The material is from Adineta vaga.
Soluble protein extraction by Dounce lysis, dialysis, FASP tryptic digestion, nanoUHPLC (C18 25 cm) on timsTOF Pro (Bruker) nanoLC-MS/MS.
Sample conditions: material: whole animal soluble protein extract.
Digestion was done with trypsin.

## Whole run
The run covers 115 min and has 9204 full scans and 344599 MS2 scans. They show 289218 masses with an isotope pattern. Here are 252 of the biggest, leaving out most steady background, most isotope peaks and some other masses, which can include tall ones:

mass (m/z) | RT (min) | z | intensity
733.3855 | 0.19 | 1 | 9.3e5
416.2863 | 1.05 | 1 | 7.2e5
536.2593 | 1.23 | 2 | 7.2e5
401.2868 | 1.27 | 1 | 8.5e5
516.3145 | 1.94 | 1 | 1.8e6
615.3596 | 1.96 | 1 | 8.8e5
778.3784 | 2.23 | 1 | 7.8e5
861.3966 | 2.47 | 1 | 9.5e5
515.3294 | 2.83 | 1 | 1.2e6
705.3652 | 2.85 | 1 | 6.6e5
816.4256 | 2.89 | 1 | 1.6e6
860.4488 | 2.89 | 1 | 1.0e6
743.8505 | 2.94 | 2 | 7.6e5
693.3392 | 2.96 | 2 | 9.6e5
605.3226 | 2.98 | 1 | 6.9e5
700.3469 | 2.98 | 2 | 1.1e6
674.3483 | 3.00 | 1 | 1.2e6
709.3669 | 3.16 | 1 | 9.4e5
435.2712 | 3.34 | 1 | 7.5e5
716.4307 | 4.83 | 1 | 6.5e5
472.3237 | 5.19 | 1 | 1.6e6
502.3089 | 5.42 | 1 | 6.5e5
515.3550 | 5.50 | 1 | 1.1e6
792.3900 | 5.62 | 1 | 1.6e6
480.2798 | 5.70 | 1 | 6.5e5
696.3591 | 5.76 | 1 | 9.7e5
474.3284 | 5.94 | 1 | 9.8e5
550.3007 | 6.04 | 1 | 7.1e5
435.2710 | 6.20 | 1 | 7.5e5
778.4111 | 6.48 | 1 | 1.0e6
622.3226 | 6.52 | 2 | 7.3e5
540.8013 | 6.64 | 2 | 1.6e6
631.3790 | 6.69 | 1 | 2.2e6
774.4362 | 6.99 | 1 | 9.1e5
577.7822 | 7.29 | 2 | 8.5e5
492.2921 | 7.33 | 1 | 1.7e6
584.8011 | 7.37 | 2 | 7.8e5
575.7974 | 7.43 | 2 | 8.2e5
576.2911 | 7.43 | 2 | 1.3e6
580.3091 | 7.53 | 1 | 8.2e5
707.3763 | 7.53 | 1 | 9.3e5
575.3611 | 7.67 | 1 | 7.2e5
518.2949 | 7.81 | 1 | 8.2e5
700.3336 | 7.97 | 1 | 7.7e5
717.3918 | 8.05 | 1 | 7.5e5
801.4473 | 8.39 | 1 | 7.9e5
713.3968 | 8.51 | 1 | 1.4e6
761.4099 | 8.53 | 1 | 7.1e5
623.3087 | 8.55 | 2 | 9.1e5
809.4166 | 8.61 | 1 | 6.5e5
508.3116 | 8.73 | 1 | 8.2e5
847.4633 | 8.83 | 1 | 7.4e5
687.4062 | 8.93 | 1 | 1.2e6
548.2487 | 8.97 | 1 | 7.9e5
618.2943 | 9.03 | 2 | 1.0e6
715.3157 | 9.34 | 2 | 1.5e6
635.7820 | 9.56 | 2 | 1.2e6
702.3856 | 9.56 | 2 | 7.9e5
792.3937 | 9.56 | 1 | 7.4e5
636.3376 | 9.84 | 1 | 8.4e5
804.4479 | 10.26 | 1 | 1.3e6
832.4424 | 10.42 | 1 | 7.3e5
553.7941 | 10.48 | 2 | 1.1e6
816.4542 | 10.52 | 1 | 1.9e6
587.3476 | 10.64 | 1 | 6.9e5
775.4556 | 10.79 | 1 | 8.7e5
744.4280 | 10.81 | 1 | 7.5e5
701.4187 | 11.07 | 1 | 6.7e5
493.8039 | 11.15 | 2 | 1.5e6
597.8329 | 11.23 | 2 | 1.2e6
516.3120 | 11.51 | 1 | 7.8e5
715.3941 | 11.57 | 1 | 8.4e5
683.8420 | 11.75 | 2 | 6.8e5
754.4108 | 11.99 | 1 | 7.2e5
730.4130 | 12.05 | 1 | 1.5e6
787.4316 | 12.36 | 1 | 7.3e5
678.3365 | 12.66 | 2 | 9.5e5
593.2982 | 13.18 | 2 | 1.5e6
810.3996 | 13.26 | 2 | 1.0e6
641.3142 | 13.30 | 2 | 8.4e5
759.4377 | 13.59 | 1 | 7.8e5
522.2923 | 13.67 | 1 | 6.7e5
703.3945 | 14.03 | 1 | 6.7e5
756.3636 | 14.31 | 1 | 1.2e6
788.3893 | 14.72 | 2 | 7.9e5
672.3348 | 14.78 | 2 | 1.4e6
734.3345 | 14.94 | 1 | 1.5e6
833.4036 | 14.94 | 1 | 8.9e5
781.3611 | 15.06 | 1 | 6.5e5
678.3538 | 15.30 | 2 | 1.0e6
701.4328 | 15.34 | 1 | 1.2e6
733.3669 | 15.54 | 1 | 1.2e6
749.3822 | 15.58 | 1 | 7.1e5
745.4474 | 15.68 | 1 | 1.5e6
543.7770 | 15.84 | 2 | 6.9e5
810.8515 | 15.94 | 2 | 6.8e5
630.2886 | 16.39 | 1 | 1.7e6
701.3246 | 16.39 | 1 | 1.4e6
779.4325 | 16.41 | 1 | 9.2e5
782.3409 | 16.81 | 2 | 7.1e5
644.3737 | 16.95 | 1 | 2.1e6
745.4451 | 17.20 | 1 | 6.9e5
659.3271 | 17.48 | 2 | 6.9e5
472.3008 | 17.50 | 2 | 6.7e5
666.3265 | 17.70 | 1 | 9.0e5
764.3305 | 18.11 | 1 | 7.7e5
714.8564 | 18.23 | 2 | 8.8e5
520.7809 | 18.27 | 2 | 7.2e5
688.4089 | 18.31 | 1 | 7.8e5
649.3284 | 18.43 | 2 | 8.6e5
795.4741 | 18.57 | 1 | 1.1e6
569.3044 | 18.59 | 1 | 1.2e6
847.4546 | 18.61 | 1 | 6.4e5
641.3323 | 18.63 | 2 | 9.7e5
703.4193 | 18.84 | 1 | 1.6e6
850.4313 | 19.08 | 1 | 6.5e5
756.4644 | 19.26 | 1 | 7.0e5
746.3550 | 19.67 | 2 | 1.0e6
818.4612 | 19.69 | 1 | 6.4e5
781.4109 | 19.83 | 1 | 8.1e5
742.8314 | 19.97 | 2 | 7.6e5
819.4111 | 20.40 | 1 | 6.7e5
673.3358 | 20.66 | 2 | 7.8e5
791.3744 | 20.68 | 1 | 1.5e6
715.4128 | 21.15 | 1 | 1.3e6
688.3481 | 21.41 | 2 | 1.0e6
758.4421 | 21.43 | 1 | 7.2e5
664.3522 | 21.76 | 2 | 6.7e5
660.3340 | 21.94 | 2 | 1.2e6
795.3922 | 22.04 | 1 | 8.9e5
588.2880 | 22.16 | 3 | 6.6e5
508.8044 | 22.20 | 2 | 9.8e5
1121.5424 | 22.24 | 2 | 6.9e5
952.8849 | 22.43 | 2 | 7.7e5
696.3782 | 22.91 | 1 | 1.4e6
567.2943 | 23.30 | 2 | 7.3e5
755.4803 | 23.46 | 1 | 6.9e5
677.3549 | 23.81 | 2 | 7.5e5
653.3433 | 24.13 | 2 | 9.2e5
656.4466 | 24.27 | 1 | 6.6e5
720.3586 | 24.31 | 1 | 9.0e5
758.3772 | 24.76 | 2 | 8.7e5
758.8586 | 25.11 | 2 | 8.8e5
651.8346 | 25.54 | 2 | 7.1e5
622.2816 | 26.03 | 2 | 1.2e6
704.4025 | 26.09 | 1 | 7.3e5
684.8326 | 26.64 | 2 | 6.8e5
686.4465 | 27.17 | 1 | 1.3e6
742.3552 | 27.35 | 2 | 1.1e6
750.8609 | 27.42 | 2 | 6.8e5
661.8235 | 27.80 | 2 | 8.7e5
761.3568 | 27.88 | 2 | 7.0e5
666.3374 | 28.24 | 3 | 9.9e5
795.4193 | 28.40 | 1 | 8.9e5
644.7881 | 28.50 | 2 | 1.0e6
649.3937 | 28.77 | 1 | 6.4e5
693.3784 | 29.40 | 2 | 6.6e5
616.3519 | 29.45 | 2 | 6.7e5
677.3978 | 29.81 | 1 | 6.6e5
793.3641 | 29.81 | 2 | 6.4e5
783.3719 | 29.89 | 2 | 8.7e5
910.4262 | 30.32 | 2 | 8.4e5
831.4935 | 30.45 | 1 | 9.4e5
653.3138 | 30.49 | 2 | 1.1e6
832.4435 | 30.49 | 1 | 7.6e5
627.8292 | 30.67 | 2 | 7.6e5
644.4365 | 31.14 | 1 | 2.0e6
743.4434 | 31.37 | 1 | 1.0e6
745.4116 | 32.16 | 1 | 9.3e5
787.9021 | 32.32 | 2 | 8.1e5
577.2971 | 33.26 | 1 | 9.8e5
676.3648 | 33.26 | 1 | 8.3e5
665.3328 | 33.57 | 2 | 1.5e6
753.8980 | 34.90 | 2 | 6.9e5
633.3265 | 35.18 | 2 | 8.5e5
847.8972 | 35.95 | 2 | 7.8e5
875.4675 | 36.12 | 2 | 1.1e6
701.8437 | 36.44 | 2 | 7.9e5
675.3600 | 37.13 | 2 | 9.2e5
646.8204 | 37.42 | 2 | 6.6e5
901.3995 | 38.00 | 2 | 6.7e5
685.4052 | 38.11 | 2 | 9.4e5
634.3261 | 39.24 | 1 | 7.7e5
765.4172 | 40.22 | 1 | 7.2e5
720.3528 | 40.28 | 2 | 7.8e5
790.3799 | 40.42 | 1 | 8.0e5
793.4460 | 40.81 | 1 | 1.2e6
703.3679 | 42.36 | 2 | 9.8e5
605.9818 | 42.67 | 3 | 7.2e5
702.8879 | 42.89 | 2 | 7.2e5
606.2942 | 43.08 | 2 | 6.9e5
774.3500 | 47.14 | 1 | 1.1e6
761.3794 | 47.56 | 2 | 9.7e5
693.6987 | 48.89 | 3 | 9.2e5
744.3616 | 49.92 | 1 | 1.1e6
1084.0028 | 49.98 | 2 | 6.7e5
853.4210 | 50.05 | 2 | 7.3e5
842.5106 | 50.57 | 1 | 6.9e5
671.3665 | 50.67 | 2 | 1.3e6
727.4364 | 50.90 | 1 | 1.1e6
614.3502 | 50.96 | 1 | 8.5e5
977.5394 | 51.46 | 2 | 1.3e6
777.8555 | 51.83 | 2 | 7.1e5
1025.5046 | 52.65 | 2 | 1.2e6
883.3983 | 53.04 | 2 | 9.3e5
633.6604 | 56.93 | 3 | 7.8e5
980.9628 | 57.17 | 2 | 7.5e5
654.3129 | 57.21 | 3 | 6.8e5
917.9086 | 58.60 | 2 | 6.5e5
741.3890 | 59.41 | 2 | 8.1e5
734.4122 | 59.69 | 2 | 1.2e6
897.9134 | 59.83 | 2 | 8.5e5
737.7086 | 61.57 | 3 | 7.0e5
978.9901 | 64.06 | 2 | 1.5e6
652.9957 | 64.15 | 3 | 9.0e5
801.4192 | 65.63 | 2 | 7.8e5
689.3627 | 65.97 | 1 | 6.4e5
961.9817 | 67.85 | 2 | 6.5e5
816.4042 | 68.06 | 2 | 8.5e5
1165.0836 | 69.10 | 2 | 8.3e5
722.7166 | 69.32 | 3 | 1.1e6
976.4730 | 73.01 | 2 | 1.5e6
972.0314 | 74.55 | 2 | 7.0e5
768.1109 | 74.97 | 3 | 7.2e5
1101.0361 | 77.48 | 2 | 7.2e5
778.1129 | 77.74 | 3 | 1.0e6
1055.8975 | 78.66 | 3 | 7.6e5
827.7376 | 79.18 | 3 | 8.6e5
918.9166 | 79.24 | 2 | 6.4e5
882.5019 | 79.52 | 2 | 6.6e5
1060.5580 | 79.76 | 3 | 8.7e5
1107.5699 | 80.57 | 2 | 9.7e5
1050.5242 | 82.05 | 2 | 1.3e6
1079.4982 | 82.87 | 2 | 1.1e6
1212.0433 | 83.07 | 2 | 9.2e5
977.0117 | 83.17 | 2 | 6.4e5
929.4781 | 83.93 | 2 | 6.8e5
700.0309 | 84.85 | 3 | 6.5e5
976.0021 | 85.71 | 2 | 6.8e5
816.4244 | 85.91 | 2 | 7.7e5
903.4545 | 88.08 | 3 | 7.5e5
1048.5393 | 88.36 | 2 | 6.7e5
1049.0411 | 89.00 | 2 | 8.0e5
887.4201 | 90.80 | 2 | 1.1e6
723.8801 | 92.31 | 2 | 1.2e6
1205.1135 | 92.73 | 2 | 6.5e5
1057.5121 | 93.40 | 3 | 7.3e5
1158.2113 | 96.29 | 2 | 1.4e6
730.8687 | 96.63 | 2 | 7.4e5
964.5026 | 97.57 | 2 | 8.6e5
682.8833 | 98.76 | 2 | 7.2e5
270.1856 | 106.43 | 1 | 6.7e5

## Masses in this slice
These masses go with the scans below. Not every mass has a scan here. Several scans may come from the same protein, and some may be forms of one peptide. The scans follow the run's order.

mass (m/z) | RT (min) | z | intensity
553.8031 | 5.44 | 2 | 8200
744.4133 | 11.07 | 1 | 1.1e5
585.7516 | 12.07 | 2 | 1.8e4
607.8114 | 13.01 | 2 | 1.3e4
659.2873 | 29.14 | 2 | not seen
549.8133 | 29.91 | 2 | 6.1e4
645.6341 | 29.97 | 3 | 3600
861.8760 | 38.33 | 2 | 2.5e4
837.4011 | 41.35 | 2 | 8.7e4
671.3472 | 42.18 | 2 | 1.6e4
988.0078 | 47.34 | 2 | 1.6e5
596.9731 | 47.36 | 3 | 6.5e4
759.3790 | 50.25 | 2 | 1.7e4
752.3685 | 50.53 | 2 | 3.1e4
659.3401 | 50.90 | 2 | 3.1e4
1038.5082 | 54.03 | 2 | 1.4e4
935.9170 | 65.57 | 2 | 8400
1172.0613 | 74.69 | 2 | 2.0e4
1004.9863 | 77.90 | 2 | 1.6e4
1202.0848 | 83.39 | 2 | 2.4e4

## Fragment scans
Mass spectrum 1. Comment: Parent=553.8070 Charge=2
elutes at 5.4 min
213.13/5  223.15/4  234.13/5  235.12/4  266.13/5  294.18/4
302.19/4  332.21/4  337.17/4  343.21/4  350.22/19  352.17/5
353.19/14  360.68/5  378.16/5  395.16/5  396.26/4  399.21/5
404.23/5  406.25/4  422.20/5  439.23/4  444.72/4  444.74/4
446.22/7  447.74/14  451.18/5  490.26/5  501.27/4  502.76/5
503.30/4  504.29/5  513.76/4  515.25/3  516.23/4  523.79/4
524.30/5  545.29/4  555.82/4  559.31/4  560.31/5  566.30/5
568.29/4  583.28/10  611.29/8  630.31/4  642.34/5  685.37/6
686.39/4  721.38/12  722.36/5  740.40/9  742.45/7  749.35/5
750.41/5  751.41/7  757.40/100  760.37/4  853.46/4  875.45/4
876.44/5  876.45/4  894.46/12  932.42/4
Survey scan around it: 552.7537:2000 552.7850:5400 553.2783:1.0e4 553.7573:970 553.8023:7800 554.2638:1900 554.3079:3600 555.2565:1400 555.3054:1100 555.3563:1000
Best candidate: not identified

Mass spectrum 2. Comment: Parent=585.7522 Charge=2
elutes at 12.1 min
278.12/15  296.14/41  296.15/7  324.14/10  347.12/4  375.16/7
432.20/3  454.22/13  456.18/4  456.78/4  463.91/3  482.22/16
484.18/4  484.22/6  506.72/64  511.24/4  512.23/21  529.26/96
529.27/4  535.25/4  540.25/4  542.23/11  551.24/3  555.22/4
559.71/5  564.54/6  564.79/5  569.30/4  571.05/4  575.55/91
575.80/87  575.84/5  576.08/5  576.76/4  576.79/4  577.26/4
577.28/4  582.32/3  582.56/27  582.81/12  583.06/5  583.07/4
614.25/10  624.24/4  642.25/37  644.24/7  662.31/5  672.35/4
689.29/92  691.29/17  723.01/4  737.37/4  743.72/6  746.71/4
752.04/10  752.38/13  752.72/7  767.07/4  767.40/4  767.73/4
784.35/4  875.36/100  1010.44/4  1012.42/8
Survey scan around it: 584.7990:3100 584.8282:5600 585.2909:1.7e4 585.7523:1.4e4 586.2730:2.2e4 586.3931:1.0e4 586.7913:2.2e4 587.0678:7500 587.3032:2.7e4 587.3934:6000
Best candidate: SAHWC[Carbamidomethyl]PPC[Carbamidomethyl]R, 99%
From: protein-disulfide reductase (OKA104_LOCUS9944, A0A818RV73, Adineta steineri)
Peak labels:
b_3-H2O: 278.12
b_3: 296.14
HW-CO internal: 296.15
HW internal: 324.14
b_4: 482.22
HWC[Carbamidomethyl] internal: 484.18
y_7^2+: 506.72
y_4-H2O: 511.24
y_4-NH3: 512.23
y_4: 529.26
y_8^2+: 542.23
a_5: 614.25
b_5-H2O: 624.24
b_5: 642.25
y_5: 689.29
y_6: 875.36
y_7: 1012.42

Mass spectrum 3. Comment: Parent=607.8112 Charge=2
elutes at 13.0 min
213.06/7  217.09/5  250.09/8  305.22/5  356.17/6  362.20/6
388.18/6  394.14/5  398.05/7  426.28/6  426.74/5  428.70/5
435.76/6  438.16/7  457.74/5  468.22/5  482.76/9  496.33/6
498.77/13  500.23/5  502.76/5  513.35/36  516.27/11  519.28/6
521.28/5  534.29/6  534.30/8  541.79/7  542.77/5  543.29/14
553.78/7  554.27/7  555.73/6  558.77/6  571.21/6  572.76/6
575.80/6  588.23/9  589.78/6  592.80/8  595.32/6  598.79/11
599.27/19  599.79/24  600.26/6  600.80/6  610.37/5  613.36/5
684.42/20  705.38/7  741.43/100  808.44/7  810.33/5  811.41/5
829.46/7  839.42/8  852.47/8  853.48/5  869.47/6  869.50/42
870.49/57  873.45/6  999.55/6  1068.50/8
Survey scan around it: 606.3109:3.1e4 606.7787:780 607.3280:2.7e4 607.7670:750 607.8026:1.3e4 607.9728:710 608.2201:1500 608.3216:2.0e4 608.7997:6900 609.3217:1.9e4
Best candidate: [Acetyl]-SSEQGGNPLRK, 99%
From: Uncharacterized protein (EDS130_LOCUS18352, A0A814LRC0, Adineta ricciae)
Peak labels:
b_2: 217.09
y_8-NH3^2+: 426.74
y_4-NH3: 496.33
y_4: 513.35
y_10-H2O^2+: 534.29
y_10^2+: 543.29
b_6-NH3: 571.21
b_6: 588.23
y_5-NH3: 610.37
y_6: 684.42
y_7: 741.43
y_8-NH3: 852.47
y_8: 869.50
b_10: 1068.50

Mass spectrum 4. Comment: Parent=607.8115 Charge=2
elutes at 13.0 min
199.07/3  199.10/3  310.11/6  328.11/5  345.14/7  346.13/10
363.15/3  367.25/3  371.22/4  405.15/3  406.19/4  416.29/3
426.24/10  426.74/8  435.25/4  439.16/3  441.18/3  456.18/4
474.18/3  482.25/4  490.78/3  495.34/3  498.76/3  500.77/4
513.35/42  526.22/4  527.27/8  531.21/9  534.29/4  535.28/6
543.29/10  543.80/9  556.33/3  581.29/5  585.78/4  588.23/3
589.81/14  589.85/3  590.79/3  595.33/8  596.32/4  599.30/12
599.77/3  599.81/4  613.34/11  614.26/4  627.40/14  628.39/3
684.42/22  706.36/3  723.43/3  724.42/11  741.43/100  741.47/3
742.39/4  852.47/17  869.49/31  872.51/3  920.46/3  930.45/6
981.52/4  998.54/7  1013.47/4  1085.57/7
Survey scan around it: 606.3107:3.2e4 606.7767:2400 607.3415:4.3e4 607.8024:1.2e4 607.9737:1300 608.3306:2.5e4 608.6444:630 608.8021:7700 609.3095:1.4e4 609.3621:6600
The same precursor as scan 3 and at about the same time. Shared peaks include that scan's b_6, y_4, y_6, y_7, y_8 and y_10^2+.
Best candidate: [Acetyl]-SSEQGGNPLRK, 99%
From: Uncharacterized protein (EDS130_LOCUS18352, A0A814LRC0, Adineta ricciae)
Peak labels:
b_2-H2O: 199.07
b_3-H2O: 328.11
SEQ internal: 345.14
b_3: 346.13
PLR internal: 367.25
y_7^2+: 371.22
y_3: 416.29
y_8-NH3^2+: 426.74
y_8^2+: 435.25
b_4-H2O: 456.18
b_4: 474.18
y_9-H2O^2+: 490.78
y_4-H2O: 495.34
y_4: 513.35
b_5: 531.21
y_10-H2O^2+: 534.29
y_10^2+: 543.29
b_6: 588.23
prec-NH3^2+: 599.30
y_5: 627.40
y_6: 684.42
y_7-NH3: 724.42
y_7: 741.43
y_8-NH3: 852.47
y_8: 869.49
y_9-NH3: 981.52
y_9: 998.54
y_10: 1085.57

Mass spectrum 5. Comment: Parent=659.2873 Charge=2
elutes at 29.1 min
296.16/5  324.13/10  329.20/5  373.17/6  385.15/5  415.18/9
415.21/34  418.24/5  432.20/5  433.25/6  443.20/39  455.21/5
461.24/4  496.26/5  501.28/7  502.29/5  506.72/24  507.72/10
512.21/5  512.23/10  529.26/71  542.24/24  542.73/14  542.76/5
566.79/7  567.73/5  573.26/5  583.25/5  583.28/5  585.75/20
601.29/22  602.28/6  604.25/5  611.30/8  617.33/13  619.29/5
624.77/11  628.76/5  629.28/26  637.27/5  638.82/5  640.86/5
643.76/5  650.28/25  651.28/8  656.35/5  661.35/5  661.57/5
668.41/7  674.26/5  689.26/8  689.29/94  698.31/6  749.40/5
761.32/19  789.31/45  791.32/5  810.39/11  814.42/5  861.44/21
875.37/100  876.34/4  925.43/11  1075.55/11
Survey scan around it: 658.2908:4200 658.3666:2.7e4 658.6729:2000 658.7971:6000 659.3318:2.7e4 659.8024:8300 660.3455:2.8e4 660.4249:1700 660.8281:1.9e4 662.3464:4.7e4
Relative to scan 2, the neutral mass is about 147.07 Da heavier. The peaks in common include that scan's y_4, y_5, y_6, y_7^2+ and y_8^2+. Moved by the same mass: that scan's b_3 to 443.20 (b_4 here), b_4 to 629.28 (b_5 here), b_5 to 789.31 (b_6 here).
Best candidate: FSAHWC[Carbamidomethyl]PPC[Carbamidomethyl]R, 99%
From: protein-disulfide reductase (OKA104_LOCUS9944, A0A818RV73, Adineta steineri)
Peak labels:
y_3-NH3: 415.18
a_4: 415.21
y_3: 432.20
b_4: 443.20
y_7^2+: 506.72
y_4-NH3: 512.23
y_4: 529.26
y_8^2+: 542.24
y_9^2+: 585.75
a_5: 601.29
b_5: 629.28
prec-H2O^2+: 650.28
y_5: 689.29
a_6: 761.32
b_6: 789.31
y_6: 875.37

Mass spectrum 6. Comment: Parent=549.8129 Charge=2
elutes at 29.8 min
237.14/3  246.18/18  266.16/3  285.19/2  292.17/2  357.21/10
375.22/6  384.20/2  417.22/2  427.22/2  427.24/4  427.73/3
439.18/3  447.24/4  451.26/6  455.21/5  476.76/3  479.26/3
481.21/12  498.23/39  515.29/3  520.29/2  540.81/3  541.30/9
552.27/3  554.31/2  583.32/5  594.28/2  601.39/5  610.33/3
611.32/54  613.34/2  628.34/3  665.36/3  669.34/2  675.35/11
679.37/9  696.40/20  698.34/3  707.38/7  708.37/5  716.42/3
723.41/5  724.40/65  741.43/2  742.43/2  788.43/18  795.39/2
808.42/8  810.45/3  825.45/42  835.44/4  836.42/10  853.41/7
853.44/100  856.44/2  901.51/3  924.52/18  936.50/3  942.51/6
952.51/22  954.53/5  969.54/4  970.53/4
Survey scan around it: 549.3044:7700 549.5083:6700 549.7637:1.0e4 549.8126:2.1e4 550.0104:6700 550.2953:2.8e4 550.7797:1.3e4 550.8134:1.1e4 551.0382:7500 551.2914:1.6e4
Best candidate: RPEDLIEVK, 99%
From: Uncharacterized protein (EDS130_LOCUS18352, A0A814LRC0, Adineta ricciae)
Peak labels:
b_2-NH3: 237.14
y_2: 246.18
y_3-H2O: 357.21
y_3: 375.22
b_7^2+: 427.22
PEDL internal: 455.21
b_8^2+: 476.76
b_4-NH3: 481.21
b_4: 498.23
prec-H2O^2+: 540.81
prec-NH3^2+: 541.30
a_5: 583.32
b_5-NH3: 594.28
y_5: 601.39
b_5: 611.32
a_6: 696.40
y_6: 716.42
b_6: 724.40
a_7: 825.45
b_7-H2O: 835.44
b_7-NH3: 836.42
b_7: 853.44
a_8: 924.52
y_8: 942.51
b_8: 952.51

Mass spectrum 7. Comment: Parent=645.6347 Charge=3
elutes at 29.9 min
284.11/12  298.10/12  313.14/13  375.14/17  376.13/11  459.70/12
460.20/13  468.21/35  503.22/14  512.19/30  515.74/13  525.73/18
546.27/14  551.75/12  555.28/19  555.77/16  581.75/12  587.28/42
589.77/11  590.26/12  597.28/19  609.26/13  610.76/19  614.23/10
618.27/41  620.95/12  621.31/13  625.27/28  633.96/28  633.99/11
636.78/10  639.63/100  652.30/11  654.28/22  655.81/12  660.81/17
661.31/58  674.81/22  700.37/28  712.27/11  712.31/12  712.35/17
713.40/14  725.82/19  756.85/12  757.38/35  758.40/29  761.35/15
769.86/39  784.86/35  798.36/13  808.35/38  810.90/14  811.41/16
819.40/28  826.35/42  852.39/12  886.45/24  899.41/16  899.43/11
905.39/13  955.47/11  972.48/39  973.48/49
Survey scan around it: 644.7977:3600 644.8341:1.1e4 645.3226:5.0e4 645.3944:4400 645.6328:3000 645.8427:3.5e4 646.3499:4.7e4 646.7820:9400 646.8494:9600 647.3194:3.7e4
Best candidate: HC[Carbamidomethyl]VDLSNHSQGLYGYGK, 99%
From: Uncharacterized protein (OKA104_LOCUS864, A0A818GJ31, Adineta steineri)
Peak labels:
b_2: 298.10
b_5^2+: 313.14
C[Carbamidomethyl]VD internal: 375.14
b_4: 512.19
b_9^2+: 525.73
y_10-H2O^2+: 546.27
y_10^2+: 555.28
y_5: 587.28
a_5: 597.28
b_11-H2O^2+: 609.26
b_11^2+: 618.27
b_5: 625.27
prec-H2O^3+: 639.63
y_12^2+: 655.81
b_12^2+: 674.81
y_6: 700.37
b_6: 712.31
y_13^2+: 712.35
y_7: 757.38
y_14-NH3^2+: 761.35
y_14^2+: 769.86
b_14^2+: 784.86
a_7: 798.36
b_7-H2O: 808.35
y_15-NH3^2+: 810.90
y_15-NH3^2+ isotope: 811.41
y_15^2+: 819.40
b_7: 826.35
y_16^2+: 899.41
y_9: 972.48

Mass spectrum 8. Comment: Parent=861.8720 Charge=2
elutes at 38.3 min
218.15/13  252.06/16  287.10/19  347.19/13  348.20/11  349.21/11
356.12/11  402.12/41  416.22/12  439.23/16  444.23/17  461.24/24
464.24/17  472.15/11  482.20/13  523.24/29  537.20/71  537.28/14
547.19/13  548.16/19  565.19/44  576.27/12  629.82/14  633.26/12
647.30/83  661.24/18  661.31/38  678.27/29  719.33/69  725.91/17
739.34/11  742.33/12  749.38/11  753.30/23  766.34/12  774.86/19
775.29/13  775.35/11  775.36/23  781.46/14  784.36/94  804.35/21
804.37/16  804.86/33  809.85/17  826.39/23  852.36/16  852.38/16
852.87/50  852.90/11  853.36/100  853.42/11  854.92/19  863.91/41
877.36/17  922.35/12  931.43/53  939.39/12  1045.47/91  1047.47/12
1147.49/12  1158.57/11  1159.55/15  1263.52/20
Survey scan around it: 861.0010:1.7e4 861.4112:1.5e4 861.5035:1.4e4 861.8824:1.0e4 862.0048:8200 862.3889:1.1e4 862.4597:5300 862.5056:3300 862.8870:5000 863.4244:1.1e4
Best candidate: DGNDYINFHADNEAK, 99%
From: Fe2OG dioxygenase domain-containing protein (XAT740_LOCUS24359, A0A814XNF4, Adineta ricciae)
Peak labels:
y_2: 218.15
b_3: 287.10
y_3: 347.19
b_4: 402.12
y_4: 461.24
y_9^2+: 523.24
b_5-H2O: 547.19
b_5-NH3: 548.16
b_5: 565.19
y_5: 576.27
y_6: 647.30
b_6-NH3: 661.24
y_11^2+: 661.31
b_6: 678.27
b_13^2+: 753.30
y_7-H2O: 766.34
b_7-NH3: 775.29
y_7: 784.36
y_14^2+: 804.35
prec-H2O^2+: 852.87
prec-NH3^2+: 853.36
b_8-NH3: 922.35
y_8: 931.43
b_8: 939.39
y_9: 1045.47
b_10: 1147.49
y_10: 1158.57

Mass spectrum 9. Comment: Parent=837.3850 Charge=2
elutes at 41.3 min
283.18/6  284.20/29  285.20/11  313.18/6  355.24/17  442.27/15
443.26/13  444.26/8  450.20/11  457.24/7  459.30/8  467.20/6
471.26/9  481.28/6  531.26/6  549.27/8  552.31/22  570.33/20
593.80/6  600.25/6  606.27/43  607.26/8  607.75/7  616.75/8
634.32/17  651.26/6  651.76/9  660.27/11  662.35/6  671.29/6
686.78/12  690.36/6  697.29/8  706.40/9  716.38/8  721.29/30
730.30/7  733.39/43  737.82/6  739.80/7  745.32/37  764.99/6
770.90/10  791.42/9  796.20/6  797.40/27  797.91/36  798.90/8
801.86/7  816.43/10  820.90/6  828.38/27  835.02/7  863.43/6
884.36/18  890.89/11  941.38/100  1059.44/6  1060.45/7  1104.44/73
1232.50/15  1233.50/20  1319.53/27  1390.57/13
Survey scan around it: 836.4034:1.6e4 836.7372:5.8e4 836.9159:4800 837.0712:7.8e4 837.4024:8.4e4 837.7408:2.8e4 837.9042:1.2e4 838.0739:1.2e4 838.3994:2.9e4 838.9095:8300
Best candidate: ALVASQYGYDGNMER, 99%
From: Histidine kinase/HSP90-like ATPase domain-containing protein (IZO911_LOCUS27960, A0A814VKX1, Adineta steineri)
Peak labels:
b_3: 284.20
b_4: 355.24
b_5: 442.27
ASQY internal: 450.20
b_6-H2O: 552.31
b_6: 570.33
y_5: 606.27
y_10-H2O^2+: 607.75
y_10^2+: 616.75
y_11-H2O^2+: 651.26
y_11-NH3^2+: 651.76
y_11^2+: 660.27
y_12-H2O^2+: 686.78
y_6: 721.29
b_7: 733.39
y_13^2+: 745.32
y_14^2+: 801.86
prec-H2O^2+: 828.38
y_7: 884.36
y_8: 941.38
y_9: 1104.44
y_10: 1232.50
y_10 isotope: 1233.50
y_11: 1319.53
y_12: 1390.57

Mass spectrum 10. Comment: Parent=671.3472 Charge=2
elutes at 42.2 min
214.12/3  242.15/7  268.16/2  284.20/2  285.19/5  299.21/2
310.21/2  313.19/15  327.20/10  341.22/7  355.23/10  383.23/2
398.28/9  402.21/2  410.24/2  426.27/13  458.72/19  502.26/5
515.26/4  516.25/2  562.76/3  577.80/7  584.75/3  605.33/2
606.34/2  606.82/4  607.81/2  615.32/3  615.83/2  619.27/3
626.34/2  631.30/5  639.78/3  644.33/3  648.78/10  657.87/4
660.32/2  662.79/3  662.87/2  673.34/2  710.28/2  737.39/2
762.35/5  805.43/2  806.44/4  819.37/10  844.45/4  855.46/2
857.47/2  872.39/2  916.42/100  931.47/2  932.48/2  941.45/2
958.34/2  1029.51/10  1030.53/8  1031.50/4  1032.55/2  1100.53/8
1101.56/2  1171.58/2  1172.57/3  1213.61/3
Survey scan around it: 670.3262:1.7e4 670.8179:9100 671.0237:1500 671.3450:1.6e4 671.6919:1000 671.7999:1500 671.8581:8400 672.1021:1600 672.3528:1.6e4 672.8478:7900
Best candidate: VAAALPGMETPER, 99%
From: Uncharacterized protein (EDS130_LOCUS18352, A0A814LRC0, Adineta ricciae)
Peak labels:
AAA internal: 214.12
b_3: 242.15
a_4: 285.19
b_4: 313.19
AAAL internal: 327.20
a_5: 398.28
b_5: 426.27
y_8^2+: 458.72
y_4: 502.26
y_9^2+: 515.26
y_5: 631.30
y_6: 762.35
y_7: 819.37
y_8: 916.42
y_9: 1029.51
y_10: 1100.53
y_11: 1171.58
y_11 isotope: 1172.57

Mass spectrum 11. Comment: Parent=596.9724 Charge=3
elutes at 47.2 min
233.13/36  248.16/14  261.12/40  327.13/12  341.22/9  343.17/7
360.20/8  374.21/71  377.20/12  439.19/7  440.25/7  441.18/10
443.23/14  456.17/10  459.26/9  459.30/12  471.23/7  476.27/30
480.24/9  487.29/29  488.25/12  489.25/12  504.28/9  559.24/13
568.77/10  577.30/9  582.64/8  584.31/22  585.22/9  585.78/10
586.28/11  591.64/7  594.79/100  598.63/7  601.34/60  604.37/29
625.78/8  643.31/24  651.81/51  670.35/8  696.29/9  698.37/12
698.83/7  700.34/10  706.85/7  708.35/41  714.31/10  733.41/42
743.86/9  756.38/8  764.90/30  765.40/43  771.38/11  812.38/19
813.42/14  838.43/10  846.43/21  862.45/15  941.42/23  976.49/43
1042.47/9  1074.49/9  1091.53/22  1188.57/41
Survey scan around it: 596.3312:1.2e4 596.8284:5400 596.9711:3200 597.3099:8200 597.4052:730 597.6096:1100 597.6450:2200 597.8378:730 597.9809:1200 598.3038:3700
Best candidate: PYLLNPDNDEKIETK, 98%
From: protein-disulfide reductase (OKA104_LOCUS9944, A0A818RV73, Adineta steineri)
Peak labels:
a_2: 233.13
y_2: 248.16
b_2: 261.12
LLN internal: 341.22
b_3: 374.21
y_3: 377.20
NPDN internal: 441.18
y_8-NH3^2+: 480.24
b_4: 487.29
YLLN internal: 504.28
b_5-NH3: 584.31
y_10-H2O^2+: 585.78
y_10-NH3^2+: 586.28
y_10^2+: 594.79
b_5: 601.34
y_11-NH3^2+: 643.31
y_11^2+: 651.81
b_12^2+: 706.85
y_12^2+: 708.35
y_13-NH3^2+: 756.38
y_13^2+: 764.90
y_13^2+ isotope: 765.40
b_13^2+: 771.38
b_7: 813.42
y_14^2+: 846.43
y_7: 862.45
y_8: 976.49
y_9-NH3: 1074.49
y_9: 1091.53
y_10: 1188.57

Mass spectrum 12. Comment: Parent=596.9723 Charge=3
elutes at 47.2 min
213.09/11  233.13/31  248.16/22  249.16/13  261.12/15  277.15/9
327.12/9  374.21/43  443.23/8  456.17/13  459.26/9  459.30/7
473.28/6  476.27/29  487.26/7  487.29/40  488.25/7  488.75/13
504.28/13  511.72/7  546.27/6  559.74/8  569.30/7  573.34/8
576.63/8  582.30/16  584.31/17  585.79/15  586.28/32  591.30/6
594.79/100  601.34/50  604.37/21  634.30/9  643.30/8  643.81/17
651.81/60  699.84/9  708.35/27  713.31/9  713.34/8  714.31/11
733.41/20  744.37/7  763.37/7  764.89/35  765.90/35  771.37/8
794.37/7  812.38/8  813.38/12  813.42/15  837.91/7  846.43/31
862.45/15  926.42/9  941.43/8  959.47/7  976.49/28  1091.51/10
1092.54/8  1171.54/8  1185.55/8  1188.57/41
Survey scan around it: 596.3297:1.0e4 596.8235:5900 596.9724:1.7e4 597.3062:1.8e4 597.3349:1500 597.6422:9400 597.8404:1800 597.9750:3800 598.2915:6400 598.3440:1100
Same precursor as scan 11 and at about the same time. The peaks in common include that scan's y_8, y_9, y_10, y_10^2+, y_11^2+, y_12^2+, y_13^2+ and y_14^2+.
Best candidate: PYLLNPDNDEKIETK, 98%
From: protein-disulfide reductase (OKA104_LOCUS9944, A0A818RV73, Adineta steineri)
Peak labels:
PD internal: 213.09
a_2: 233.13
y_2: 248.16
b_2: 261.12
YL internal: 277.15
b_3: 374.21
a_4: 459.30
b_4: 487.29
y_8^2+: 488.75
YLLN internal: 504.28
y_9^2+: 546.27
a_5: 573.34
b_5-NH3: 584.31
y_10-H2O^2+: 585.79
y_10-NH3^2+: 586.28
prec-NH3^3+: 591.30
y_10^2+: 594.79
b_5: 601.34
y_11-NH3^2+: 643.30
y_11^2+: 651.81
y_12-NH3^2+: 699.84
y_12^2+: 708.35
y_13^2+: 764.89
b_13^2+: 771.37
b_14-NH3^2+: 813.38
b_7: 813.42
y_14-NH3^2+: 837.91
y_14^2+: 846.43
y_7: 862.45
y_8-NH3: 959.47
y_8: 976.49
y_9: 1091.51
b_10: 1171.54
y_10: 1188.57

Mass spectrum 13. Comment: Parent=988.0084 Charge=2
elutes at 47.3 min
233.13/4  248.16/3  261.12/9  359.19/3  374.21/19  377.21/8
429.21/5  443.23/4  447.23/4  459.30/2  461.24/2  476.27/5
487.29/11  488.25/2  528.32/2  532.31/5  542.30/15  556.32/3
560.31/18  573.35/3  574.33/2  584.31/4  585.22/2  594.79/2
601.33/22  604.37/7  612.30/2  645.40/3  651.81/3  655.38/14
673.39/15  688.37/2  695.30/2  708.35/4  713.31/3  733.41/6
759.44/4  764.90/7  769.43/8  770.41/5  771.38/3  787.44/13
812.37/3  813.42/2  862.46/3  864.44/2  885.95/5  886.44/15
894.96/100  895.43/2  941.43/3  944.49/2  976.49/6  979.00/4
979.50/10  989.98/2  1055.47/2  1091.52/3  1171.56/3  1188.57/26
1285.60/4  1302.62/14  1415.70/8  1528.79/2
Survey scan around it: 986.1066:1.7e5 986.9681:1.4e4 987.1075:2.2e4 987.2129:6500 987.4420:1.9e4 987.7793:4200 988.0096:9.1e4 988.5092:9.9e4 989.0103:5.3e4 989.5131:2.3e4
Relative to scan 11, the neutral mass is about 186.11 Da heavier. The two peak together, so the shorter may have broken off the longer in the ion source. The peaks in common include that scan's y_7, y_8, y_9, y_10, y_10^2+, y_11^2+, y_12^2+ and y_13^2+. Shifted by that mass, divided by the ion's charge: scan 11's b_2 to 447.23 (b_4 here), b_3 to 560.31 (b_5 here), b_4 to 673.39 (b_6 here), b_5 to 787.44 (b_7 here), b_13^2+ to 864.44 (b_15^2+ here).
Best candidate: SVPYLLNPDNDEKIETK, 98%
From: protein-disulfide reductase (OKA104_LOCUS9944, A0A818RV73, Adineta steineri)
Peak labels:
PY-CO internal: 233.13
y_2: 248.16
PY internal: 261.12
y_3-H2O: 359.19
PYL internal: 374.21
y_3: 377.21
b_4-H2O: 429.21
b_4: 447.23
PYLL internal: 487.29
a_5: 532.31
b_5-H2O: 542.30
b_5: 560.31
y_10^2+: 594.79
PYLLN internal: 601.33
a_6: 645.40
y_11^2+: 651.81
b_6-H2O: 655.38
b_6: 673.39
y_12^2+: 708.35
a_7: 759.44
y_13^2+: 764.90
b_7-H2O: 769.43
b_7-NH3: 770.41
b_7: 787.44
y_7: 862.46
b_15^2+: 864.44
y_15-H2O^2+: 885.95
y_15-NH3^2+: 886.44
y_15^2+: 894.96
y_16^2+: 944.49
y_8: 976.49
prec-H2O^2+: 979.00
prec-NH3^2+: 979.50
y_9: 1091.52
y_10-NH3: 1171.56
y_10: 1188.57
y_11-NH3: 1285.60
y_11: 1302.62
y_12: 1415.70
y_13: 1528.79

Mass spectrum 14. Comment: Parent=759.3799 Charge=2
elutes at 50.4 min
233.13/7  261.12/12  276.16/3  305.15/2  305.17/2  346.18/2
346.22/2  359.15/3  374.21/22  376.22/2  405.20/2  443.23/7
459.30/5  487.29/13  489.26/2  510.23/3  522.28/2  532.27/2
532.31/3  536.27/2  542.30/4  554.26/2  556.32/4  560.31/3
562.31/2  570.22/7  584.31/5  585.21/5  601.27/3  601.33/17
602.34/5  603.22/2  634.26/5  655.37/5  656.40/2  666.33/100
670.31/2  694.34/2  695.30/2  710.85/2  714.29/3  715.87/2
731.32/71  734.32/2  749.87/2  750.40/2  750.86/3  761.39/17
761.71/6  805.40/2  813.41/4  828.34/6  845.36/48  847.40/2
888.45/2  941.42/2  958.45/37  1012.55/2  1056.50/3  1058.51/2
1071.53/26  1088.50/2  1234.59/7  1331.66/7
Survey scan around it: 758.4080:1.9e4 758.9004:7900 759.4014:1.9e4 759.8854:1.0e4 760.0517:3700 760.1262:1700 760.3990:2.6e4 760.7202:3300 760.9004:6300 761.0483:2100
Best candidate: unknown

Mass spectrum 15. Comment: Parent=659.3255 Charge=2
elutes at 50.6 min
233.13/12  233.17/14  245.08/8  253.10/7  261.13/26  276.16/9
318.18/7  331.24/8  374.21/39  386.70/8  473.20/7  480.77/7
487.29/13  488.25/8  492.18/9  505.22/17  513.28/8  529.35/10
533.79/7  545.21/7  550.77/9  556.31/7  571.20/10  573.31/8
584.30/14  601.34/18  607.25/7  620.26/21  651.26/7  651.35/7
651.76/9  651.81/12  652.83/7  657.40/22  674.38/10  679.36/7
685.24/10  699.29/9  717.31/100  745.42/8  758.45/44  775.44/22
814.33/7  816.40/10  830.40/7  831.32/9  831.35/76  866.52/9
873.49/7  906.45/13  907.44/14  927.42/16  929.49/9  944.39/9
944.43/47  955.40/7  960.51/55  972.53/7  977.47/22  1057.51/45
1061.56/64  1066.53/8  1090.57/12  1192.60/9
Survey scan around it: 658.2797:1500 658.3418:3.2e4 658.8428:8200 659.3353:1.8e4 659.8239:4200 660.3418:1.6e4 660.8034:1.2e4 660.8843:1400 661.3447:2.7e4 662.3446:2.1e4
Compared with scan 12, the neutral mass is about 471.26 Da lighter. Shared peaks include that scan's b_2, b_3, b_4 and b_5. Shifted by that mass: scan 12's y_8 to 505.22 (y_4 here), y_9 to 620.26 (y_5 here), y_10 to 717.31 (y_6 here).
Best candidate: PYLLNPDNDEK, 99%
From: protein-disulfide reductase (OKA104_LOCUS9944, A0A818RV73, Adineta steineri)
Peak labels:
a_2: 233.13
DE internal: 245.08
b_2: 261.13
y_2: 276.16
b_3: 374.21
b_4: 487.29
y_4: 505.22
PDNDE internal: 571.20
b_5-NH3: 584.30
b_5: 601.34
y_5: 620.26
y_6-H2O: 699.29
y_6: 717.31
y_7-NH3: 814.33
y_7: 831.35
y_8-NH3: 927.42
y_8: 944.43
y_9: 1057.51

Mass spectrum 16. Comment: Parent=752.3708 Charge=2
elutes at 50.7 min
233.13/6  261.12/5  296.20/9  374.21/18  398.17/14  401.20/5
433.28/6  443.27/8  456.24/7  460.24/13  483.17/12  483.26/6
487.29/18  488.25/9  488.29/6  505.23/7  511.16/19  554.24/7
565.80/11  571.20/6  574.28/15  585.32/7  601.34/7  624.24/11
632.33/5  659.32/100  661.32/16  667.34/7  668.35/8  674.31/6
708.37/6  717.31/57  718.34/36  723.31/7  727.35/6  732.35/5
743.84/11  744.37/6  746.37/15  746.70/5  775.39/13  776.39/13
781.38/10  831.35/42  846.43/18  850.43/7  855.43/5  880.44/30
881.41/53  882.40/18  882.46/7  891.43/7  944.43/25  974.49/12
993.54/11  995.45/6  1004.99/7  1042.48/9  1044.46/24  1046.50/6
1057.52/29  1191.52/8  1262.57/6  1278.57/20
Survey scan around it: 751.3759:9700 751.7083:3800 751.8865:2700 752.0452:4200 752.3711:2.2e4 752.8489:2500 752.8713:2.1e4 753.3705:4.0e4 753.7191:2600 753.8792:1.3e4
Relative to scan 15, this peptide measures about 186.09 Da heavier. Recurring here: scan 15's y_4, y_6, y_7, y_8 and y_9.
Best candidate: SVPYLLNPDNDEK, 99%
From: protein-disulfide reductase (OKA104_LOCUS9944, A0A818RV73, Adineta steineri)
Peak labels:
PYL internal: 374.21
PYLL internal: 487.29
y_4: 505.23
PDNDE internal: 571.20
y_11^2+: 659.32
y_6: 717.31
y_7: 831.35
y_8: 944.43
y_9: 1057.52
Probable co-eluting peptide: LISFYYGSNPSEK, charge 2, m/z 752.87; its peaks: y_4 460.24, y_5 574.28, y_6 661.32, y_7 718.34, y_9 1044.46, y_11 1278.57

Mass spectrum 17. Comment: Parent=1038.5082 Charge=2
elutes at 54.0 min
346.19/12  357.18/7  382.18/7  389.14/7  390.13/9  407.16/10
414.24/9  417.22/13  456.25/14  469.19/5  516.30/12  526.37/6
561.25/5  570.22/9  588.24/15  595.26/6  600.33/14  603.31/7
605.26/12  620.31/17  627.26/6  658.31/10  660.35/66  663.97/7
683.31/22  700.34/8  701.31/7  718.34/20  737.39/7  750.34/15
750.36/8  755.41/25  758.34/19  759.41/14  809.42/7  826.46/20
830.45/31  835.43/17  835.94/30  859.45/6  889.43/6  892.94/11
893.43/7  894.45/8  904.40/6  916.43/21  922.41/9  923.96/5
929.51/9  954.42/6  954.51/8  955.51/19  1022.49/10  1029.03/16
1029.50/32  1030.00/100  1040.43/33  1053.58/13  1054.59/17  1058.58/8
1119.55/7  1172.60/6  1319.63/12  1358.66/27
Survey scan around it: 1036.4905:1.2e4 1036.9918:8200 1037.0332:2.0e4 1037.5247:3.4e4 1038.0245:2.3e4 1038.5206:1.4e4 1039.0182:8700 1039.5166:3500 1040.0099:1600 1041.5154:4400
Best candidate: unidentified
Part of the spectrum fits: VQEVYMGNVVQAGVGQAPAR, charge 2, m/z 1037.03; its peaks: b_3 357.18, y_4 414.24, b_4 456.25, b_6 750.34, y_8 755.41, y_9 826.46, y_10 954.51, y_11 1053.58, b_10 1119.55

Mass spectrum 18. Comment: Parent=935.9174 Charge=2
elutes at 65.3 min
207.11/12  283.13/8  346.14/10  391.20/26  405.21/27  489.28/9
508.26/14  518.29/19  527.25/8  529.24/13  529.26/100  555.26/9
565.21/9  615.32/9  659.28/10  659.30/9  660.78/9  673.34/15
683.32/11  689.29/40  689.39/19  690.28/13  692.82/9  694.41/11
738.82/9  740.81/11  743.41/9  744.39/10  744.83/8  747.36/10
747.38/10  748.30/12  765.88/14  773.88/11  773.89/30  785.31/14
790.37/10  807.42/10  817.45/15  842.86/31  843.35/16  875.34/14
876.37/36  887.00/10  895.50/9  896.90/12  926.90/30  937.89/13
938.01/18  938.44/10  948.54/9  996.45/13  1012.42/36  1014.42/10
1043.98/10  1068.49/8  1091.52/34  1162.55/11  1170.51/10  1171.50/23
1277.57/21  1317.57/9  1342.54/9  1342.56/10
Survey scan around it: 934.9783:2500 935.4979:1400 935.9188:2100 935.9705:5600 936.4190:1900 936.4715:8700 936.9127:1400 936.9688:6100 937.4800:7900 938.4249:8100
Compared with scan 5, this peptide measures about 553.26 Da heavier. Shared peaks include that scan's y_4 and y_5. Shifted by that mass: that scan's b_4 to 996.45 (b_9 here), b_6 to 1342.56 (b_11 here).
Best candidate: SVGFYFSAHWC[Carbamidomethyl]PPC[Carbamidomethyl]R, 99%
From: protein-disulfide reductase (OKA104_LOCUS9944, A0A818RV73, Adineta steineri)
Peak labels:
b_4: 391.20
y_4: 529.26
y_10^2+: 659.28
b_6-H2O: 683.32
y_5: 689.29
y_11^2+: 740.81
y_13^2+: 842.86
prec-H2O^2+: 926.90
b_9: 996.45
y_7: 1012.42
y_10: 1317.57
b_11: 1342.56

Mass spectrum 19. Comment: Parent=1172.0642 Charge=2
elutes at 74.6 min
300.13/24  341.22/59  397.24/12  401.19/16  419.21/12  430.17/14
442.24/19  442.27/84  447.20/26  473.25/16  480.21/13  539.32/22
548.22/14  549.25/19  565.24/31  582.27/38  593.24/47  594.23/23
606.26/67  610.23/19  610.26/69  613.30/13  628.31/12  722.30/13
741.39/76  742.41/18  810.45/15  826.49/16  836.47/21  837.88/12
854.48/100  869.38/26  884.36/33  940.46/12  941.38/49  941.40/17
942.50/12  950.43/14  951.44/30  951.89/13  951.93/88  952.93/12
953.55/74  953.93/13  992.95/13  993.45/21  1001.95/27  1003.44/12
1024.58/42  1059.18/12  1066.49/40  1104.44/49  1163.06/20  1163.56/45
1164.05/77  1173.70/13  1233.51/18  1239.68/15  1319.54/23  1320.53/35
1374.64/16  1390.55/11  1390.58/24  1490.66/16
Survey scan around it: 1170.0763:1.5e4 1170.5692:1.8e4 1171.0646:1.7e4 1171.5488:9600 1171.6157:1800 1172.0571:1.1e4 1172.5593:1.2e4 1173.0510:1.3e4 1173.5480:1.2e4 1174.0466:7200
Relative to scan 9, this peptide measures about 669.36 Da heavier. Shared peaks include scan 9's y_5, y_7, y_8, y_9, y_11 and y_12. Shifted by that mass, divided by the ion's charge: that scan's y_10^2+ to 951.44 (y_17^2+ here).
Best candidate: LVKTPMALVASQYGYDGNMER, 90%
From: Histidine kinase/HSP90-like ATPase domain-containing protein (IZO911_LOCUS27960, A0A814VKX1, Adineta steineri)
Peak labels:
TPMA internal: 401.19
y_4: 549.25
y_5: 606.26
y_7: 884.36
y_8: 941.38
y_17^2+: 951.44
y_18-H2O^2+: 992.95
y_18-NH3^2+: 993.45
y_18^2+: 1001.95
y_9: 1104.44
prec-H2O^2+: 1163.06
prec-NH3^2+: 1163.56
prec-NH3^2+ isotope: 1164.05
y_11: 1319.54
y_11 isotope: 1320.53
y_12: 1390.58

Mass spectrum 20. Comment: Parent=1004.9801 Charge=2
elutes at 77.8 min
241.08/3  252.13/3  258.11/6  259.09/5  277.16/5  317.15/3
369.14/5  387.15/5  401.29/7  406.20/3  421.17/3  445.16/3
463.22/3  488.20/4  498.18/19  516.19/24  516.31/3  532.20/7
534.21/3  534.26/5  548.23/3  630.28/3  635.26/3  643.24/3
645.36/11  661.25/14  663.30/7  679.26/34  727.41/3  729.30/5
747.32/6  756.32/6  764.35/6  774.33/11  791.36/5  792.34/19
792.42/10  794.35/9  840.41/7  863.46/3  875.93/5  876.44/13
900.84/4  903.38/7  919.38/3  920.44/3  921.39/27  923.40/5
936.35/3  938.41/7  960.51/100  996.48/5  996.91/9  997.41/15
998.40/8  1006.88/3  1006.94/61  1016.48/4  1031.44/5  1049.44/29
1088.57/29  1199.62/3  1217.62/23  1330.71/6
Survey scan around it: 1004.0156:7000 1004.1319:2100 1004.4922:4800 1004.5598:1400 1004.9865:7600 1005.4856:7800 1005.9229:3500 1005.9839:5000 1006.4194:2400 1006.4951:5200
Best candidate: EEAGEYLEQN[Deamidated]TLDDIIR, 85%; alternatively none of these, 15%
From: Histidine kinase/HSP90-like ATPase domain-containing protein (IZO911_LOCUS27960, A0A814VKX1, Adineta steineri)
Peak labels:
b_2-H2O: 241.08
EQ internal: 258.11
b_2: 259.09
YL internal: 277.16
b_4-H2O: 369.14
b_4: 387.15
y_3: 401.29
EYL internal: 406.20
a_5: 488.20
b_5-H2O: 498.18
b_5: 516.19
y_4: 516.31
YLEQ internal: 534.26
b_6-H2O: 661.25
b_6: 679.26
a_7: 764.35
b_7-H2O: 774.33
b_7: 792.34
y_14^2+: 840.41
y_15^2+: 875.93
b_8-H2O: 903.38
b_8: 921.39
y_8: 960.51
prec-NH3^2+: 996.48
b_9-H2O: 1031.44
b_9: 1049.44
y_9: 1088.57
y_10: 1217.62
y_11: 1330.71

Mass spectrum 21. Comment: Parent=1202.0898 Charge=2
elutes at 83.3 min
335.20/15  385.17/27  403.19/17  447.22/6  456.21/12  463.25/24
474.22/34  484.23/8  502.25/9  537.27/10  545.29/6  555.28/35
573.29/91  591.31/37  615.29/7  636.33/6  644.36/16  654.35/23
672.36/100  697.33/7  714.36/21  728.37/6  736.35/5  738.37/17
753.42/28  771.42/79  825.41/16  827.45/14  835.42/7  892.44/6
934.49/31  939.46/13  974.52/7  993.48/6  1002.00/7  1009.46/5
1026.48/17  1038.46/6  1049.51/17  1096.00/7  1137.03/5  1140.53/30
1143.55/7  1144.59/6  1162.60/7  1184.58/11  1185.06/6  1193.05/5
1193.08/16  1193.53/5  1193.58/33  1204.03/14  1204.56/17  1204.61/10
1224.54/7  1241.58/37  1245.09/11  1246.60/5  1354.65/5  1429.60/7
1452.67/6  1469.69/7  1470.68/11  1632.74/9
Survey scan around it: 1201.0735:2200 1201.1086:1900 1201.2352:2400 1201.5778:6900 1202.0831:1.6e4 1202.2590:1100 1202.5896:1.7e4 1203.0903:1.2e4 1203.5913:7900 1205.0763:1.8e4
Best candidate: DSTVAVVVYDITNSNSFQQTSK, 99%
From: Uncharacterized protein (EDS130_LOCUS18352, A0A814LRC0, Adineta ricciae)
Peak labels:
y_3: 335.20
b_4-H2O: 385.17
b_4: 403.19
b_5-H2O: 456.21
y_4: 463.25
b_5: 474.22
a_6: 545.29
b_6-H2O: 555.28
b_6: 573.29
y_5: 591.31
a_7: 644.36
b_7-H2O: 654.35
b_7: 672.36
y_6: 738.37
b_8-H2O: 753.42
b_8: 771.42
y_7: 825.41
b_9: 934.49
y_8: 939.46
y_9-NH3: 1009.46
y_9: 1026.48
b_10: 1049.51
y_10: 1140.53
y_21^2+: 1144.59
b_11: 1162.60
prec-H2O^2+: 1193.08
prec-NH3^2+: 1193.58
y_11-NH3: 1224.54
y_11: 1241.58
y_12: 1354.65
y_13-NH3: 1452.67
y_13: 1469.69
y_13 isotope: 1470.68
y_14: 1632.74

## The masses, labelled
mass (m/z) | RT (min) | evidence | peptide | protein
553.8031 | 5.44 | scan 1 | unlabelled | -
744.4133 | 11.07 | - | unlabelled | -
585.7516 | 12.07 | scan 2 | SAHWC[Carbamidomethyl]PPC[Carbamidomethyl]R | protein-disulfide reductase (A0A818RV73)
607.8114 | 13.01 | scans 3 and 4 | [Acetyl]-SSEQGGNPLRK | Uncharacterized protein (A0A814LRC0)
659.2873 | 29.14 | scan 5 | FSAHWC[Carbamidomethyl]PPC[Carbamidomethyl]R | protein-disulfide reductase (A0A818RV73)
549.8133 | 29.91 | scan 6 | RPEDLIEVK | Uncharacterized protein (A0A814LRC0)
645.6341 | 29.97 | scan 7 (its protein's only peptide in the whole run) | HC[Carbamidomethyl]VDLSNHSQGLYGYGK | Uncharacterized protein (A0A818GJ31) (rests on one peptide)
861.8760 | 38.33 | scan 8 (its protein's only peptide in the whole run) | DGNDYINFHADNEAK | Fe2OG dioxygenase domain-containing protein (A0A814XNF4) (rests on one peptide)
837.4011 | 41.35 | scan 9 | ALVASQYGYDGNMER | Histidine kinase/HSP90-like ATPase domain-containing protein (A0A814VKX1)
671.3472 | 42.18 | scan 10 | VAAALPGMETPER | Uncharacterized protein (A0A814LRC0)
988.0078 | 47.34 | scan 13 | SVPYLLNPDNDEKIETK | protein-disulfide reductase (A0A818RV73)
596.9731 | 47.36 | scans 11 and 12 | PYLLNPDNDEKIETK | protein-disulfide reductase (A0A818RV73)
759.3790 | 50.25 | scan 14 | unlabelled | -
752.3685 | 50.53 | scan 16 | SVPYLLNPDNDEK | protein-disulfide reductase (A0A818RV73)
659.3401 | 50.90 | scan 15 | PYLLNPDNDEK | protein-disulfide reductase (A0A818RV73)
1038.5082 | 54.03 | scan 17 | unlabelled | -
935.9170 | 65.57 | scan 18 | SVGFYFSAHWC[Carbamidomethyl]PPC[Carbamidomethyl]R | protein-disulfide reductase (A0A818RV73)
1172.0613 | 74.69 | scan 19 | LVKTPMALVASQYGYDGNMER | Histidine kinase/HSP90-like ATPase domain-containing protein (A0A814VKX1)
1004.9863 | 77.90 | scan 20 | EEAGEYLEQN[Deamidated]TLDDIIR | Histidine kinase/HSP90-like ATPase domain-containing protein (A0A814VKX1)
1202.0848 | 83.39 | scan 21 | DSTVAVVVYDITNSNSFQQTSK | Uncharacterized protein (A0A814LRC0)

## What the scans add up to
- Scans 2, 5, 11, 12, 13, 15, 16 and 18: 7 peptides of protein-disulfide reductase (OKA104_LOCUS9944, A0A818RV73, Adineta steineri). These scans cover residues 40-49, 228-244 and 253-267 of its 431 residues.
- Scans 3, 4, 6, 10 and 21: 4 peptides of Uncharacterized protein (EDS130_LOCUS18352, A0A814LRC0, Adineta ricciae). These scans cover residues 2-12, 84-105 and 169-190 of its 210 residues.
- Scans 9, 19 and 20: 3 peptides of Histidine kinase/HSP90-like ATPase domain-containing protein (IZO911_LOCUS27960, A0A814VKX1, Adineta steineri). These scans cover residues 332-348 and 723-743 of its 878 residues.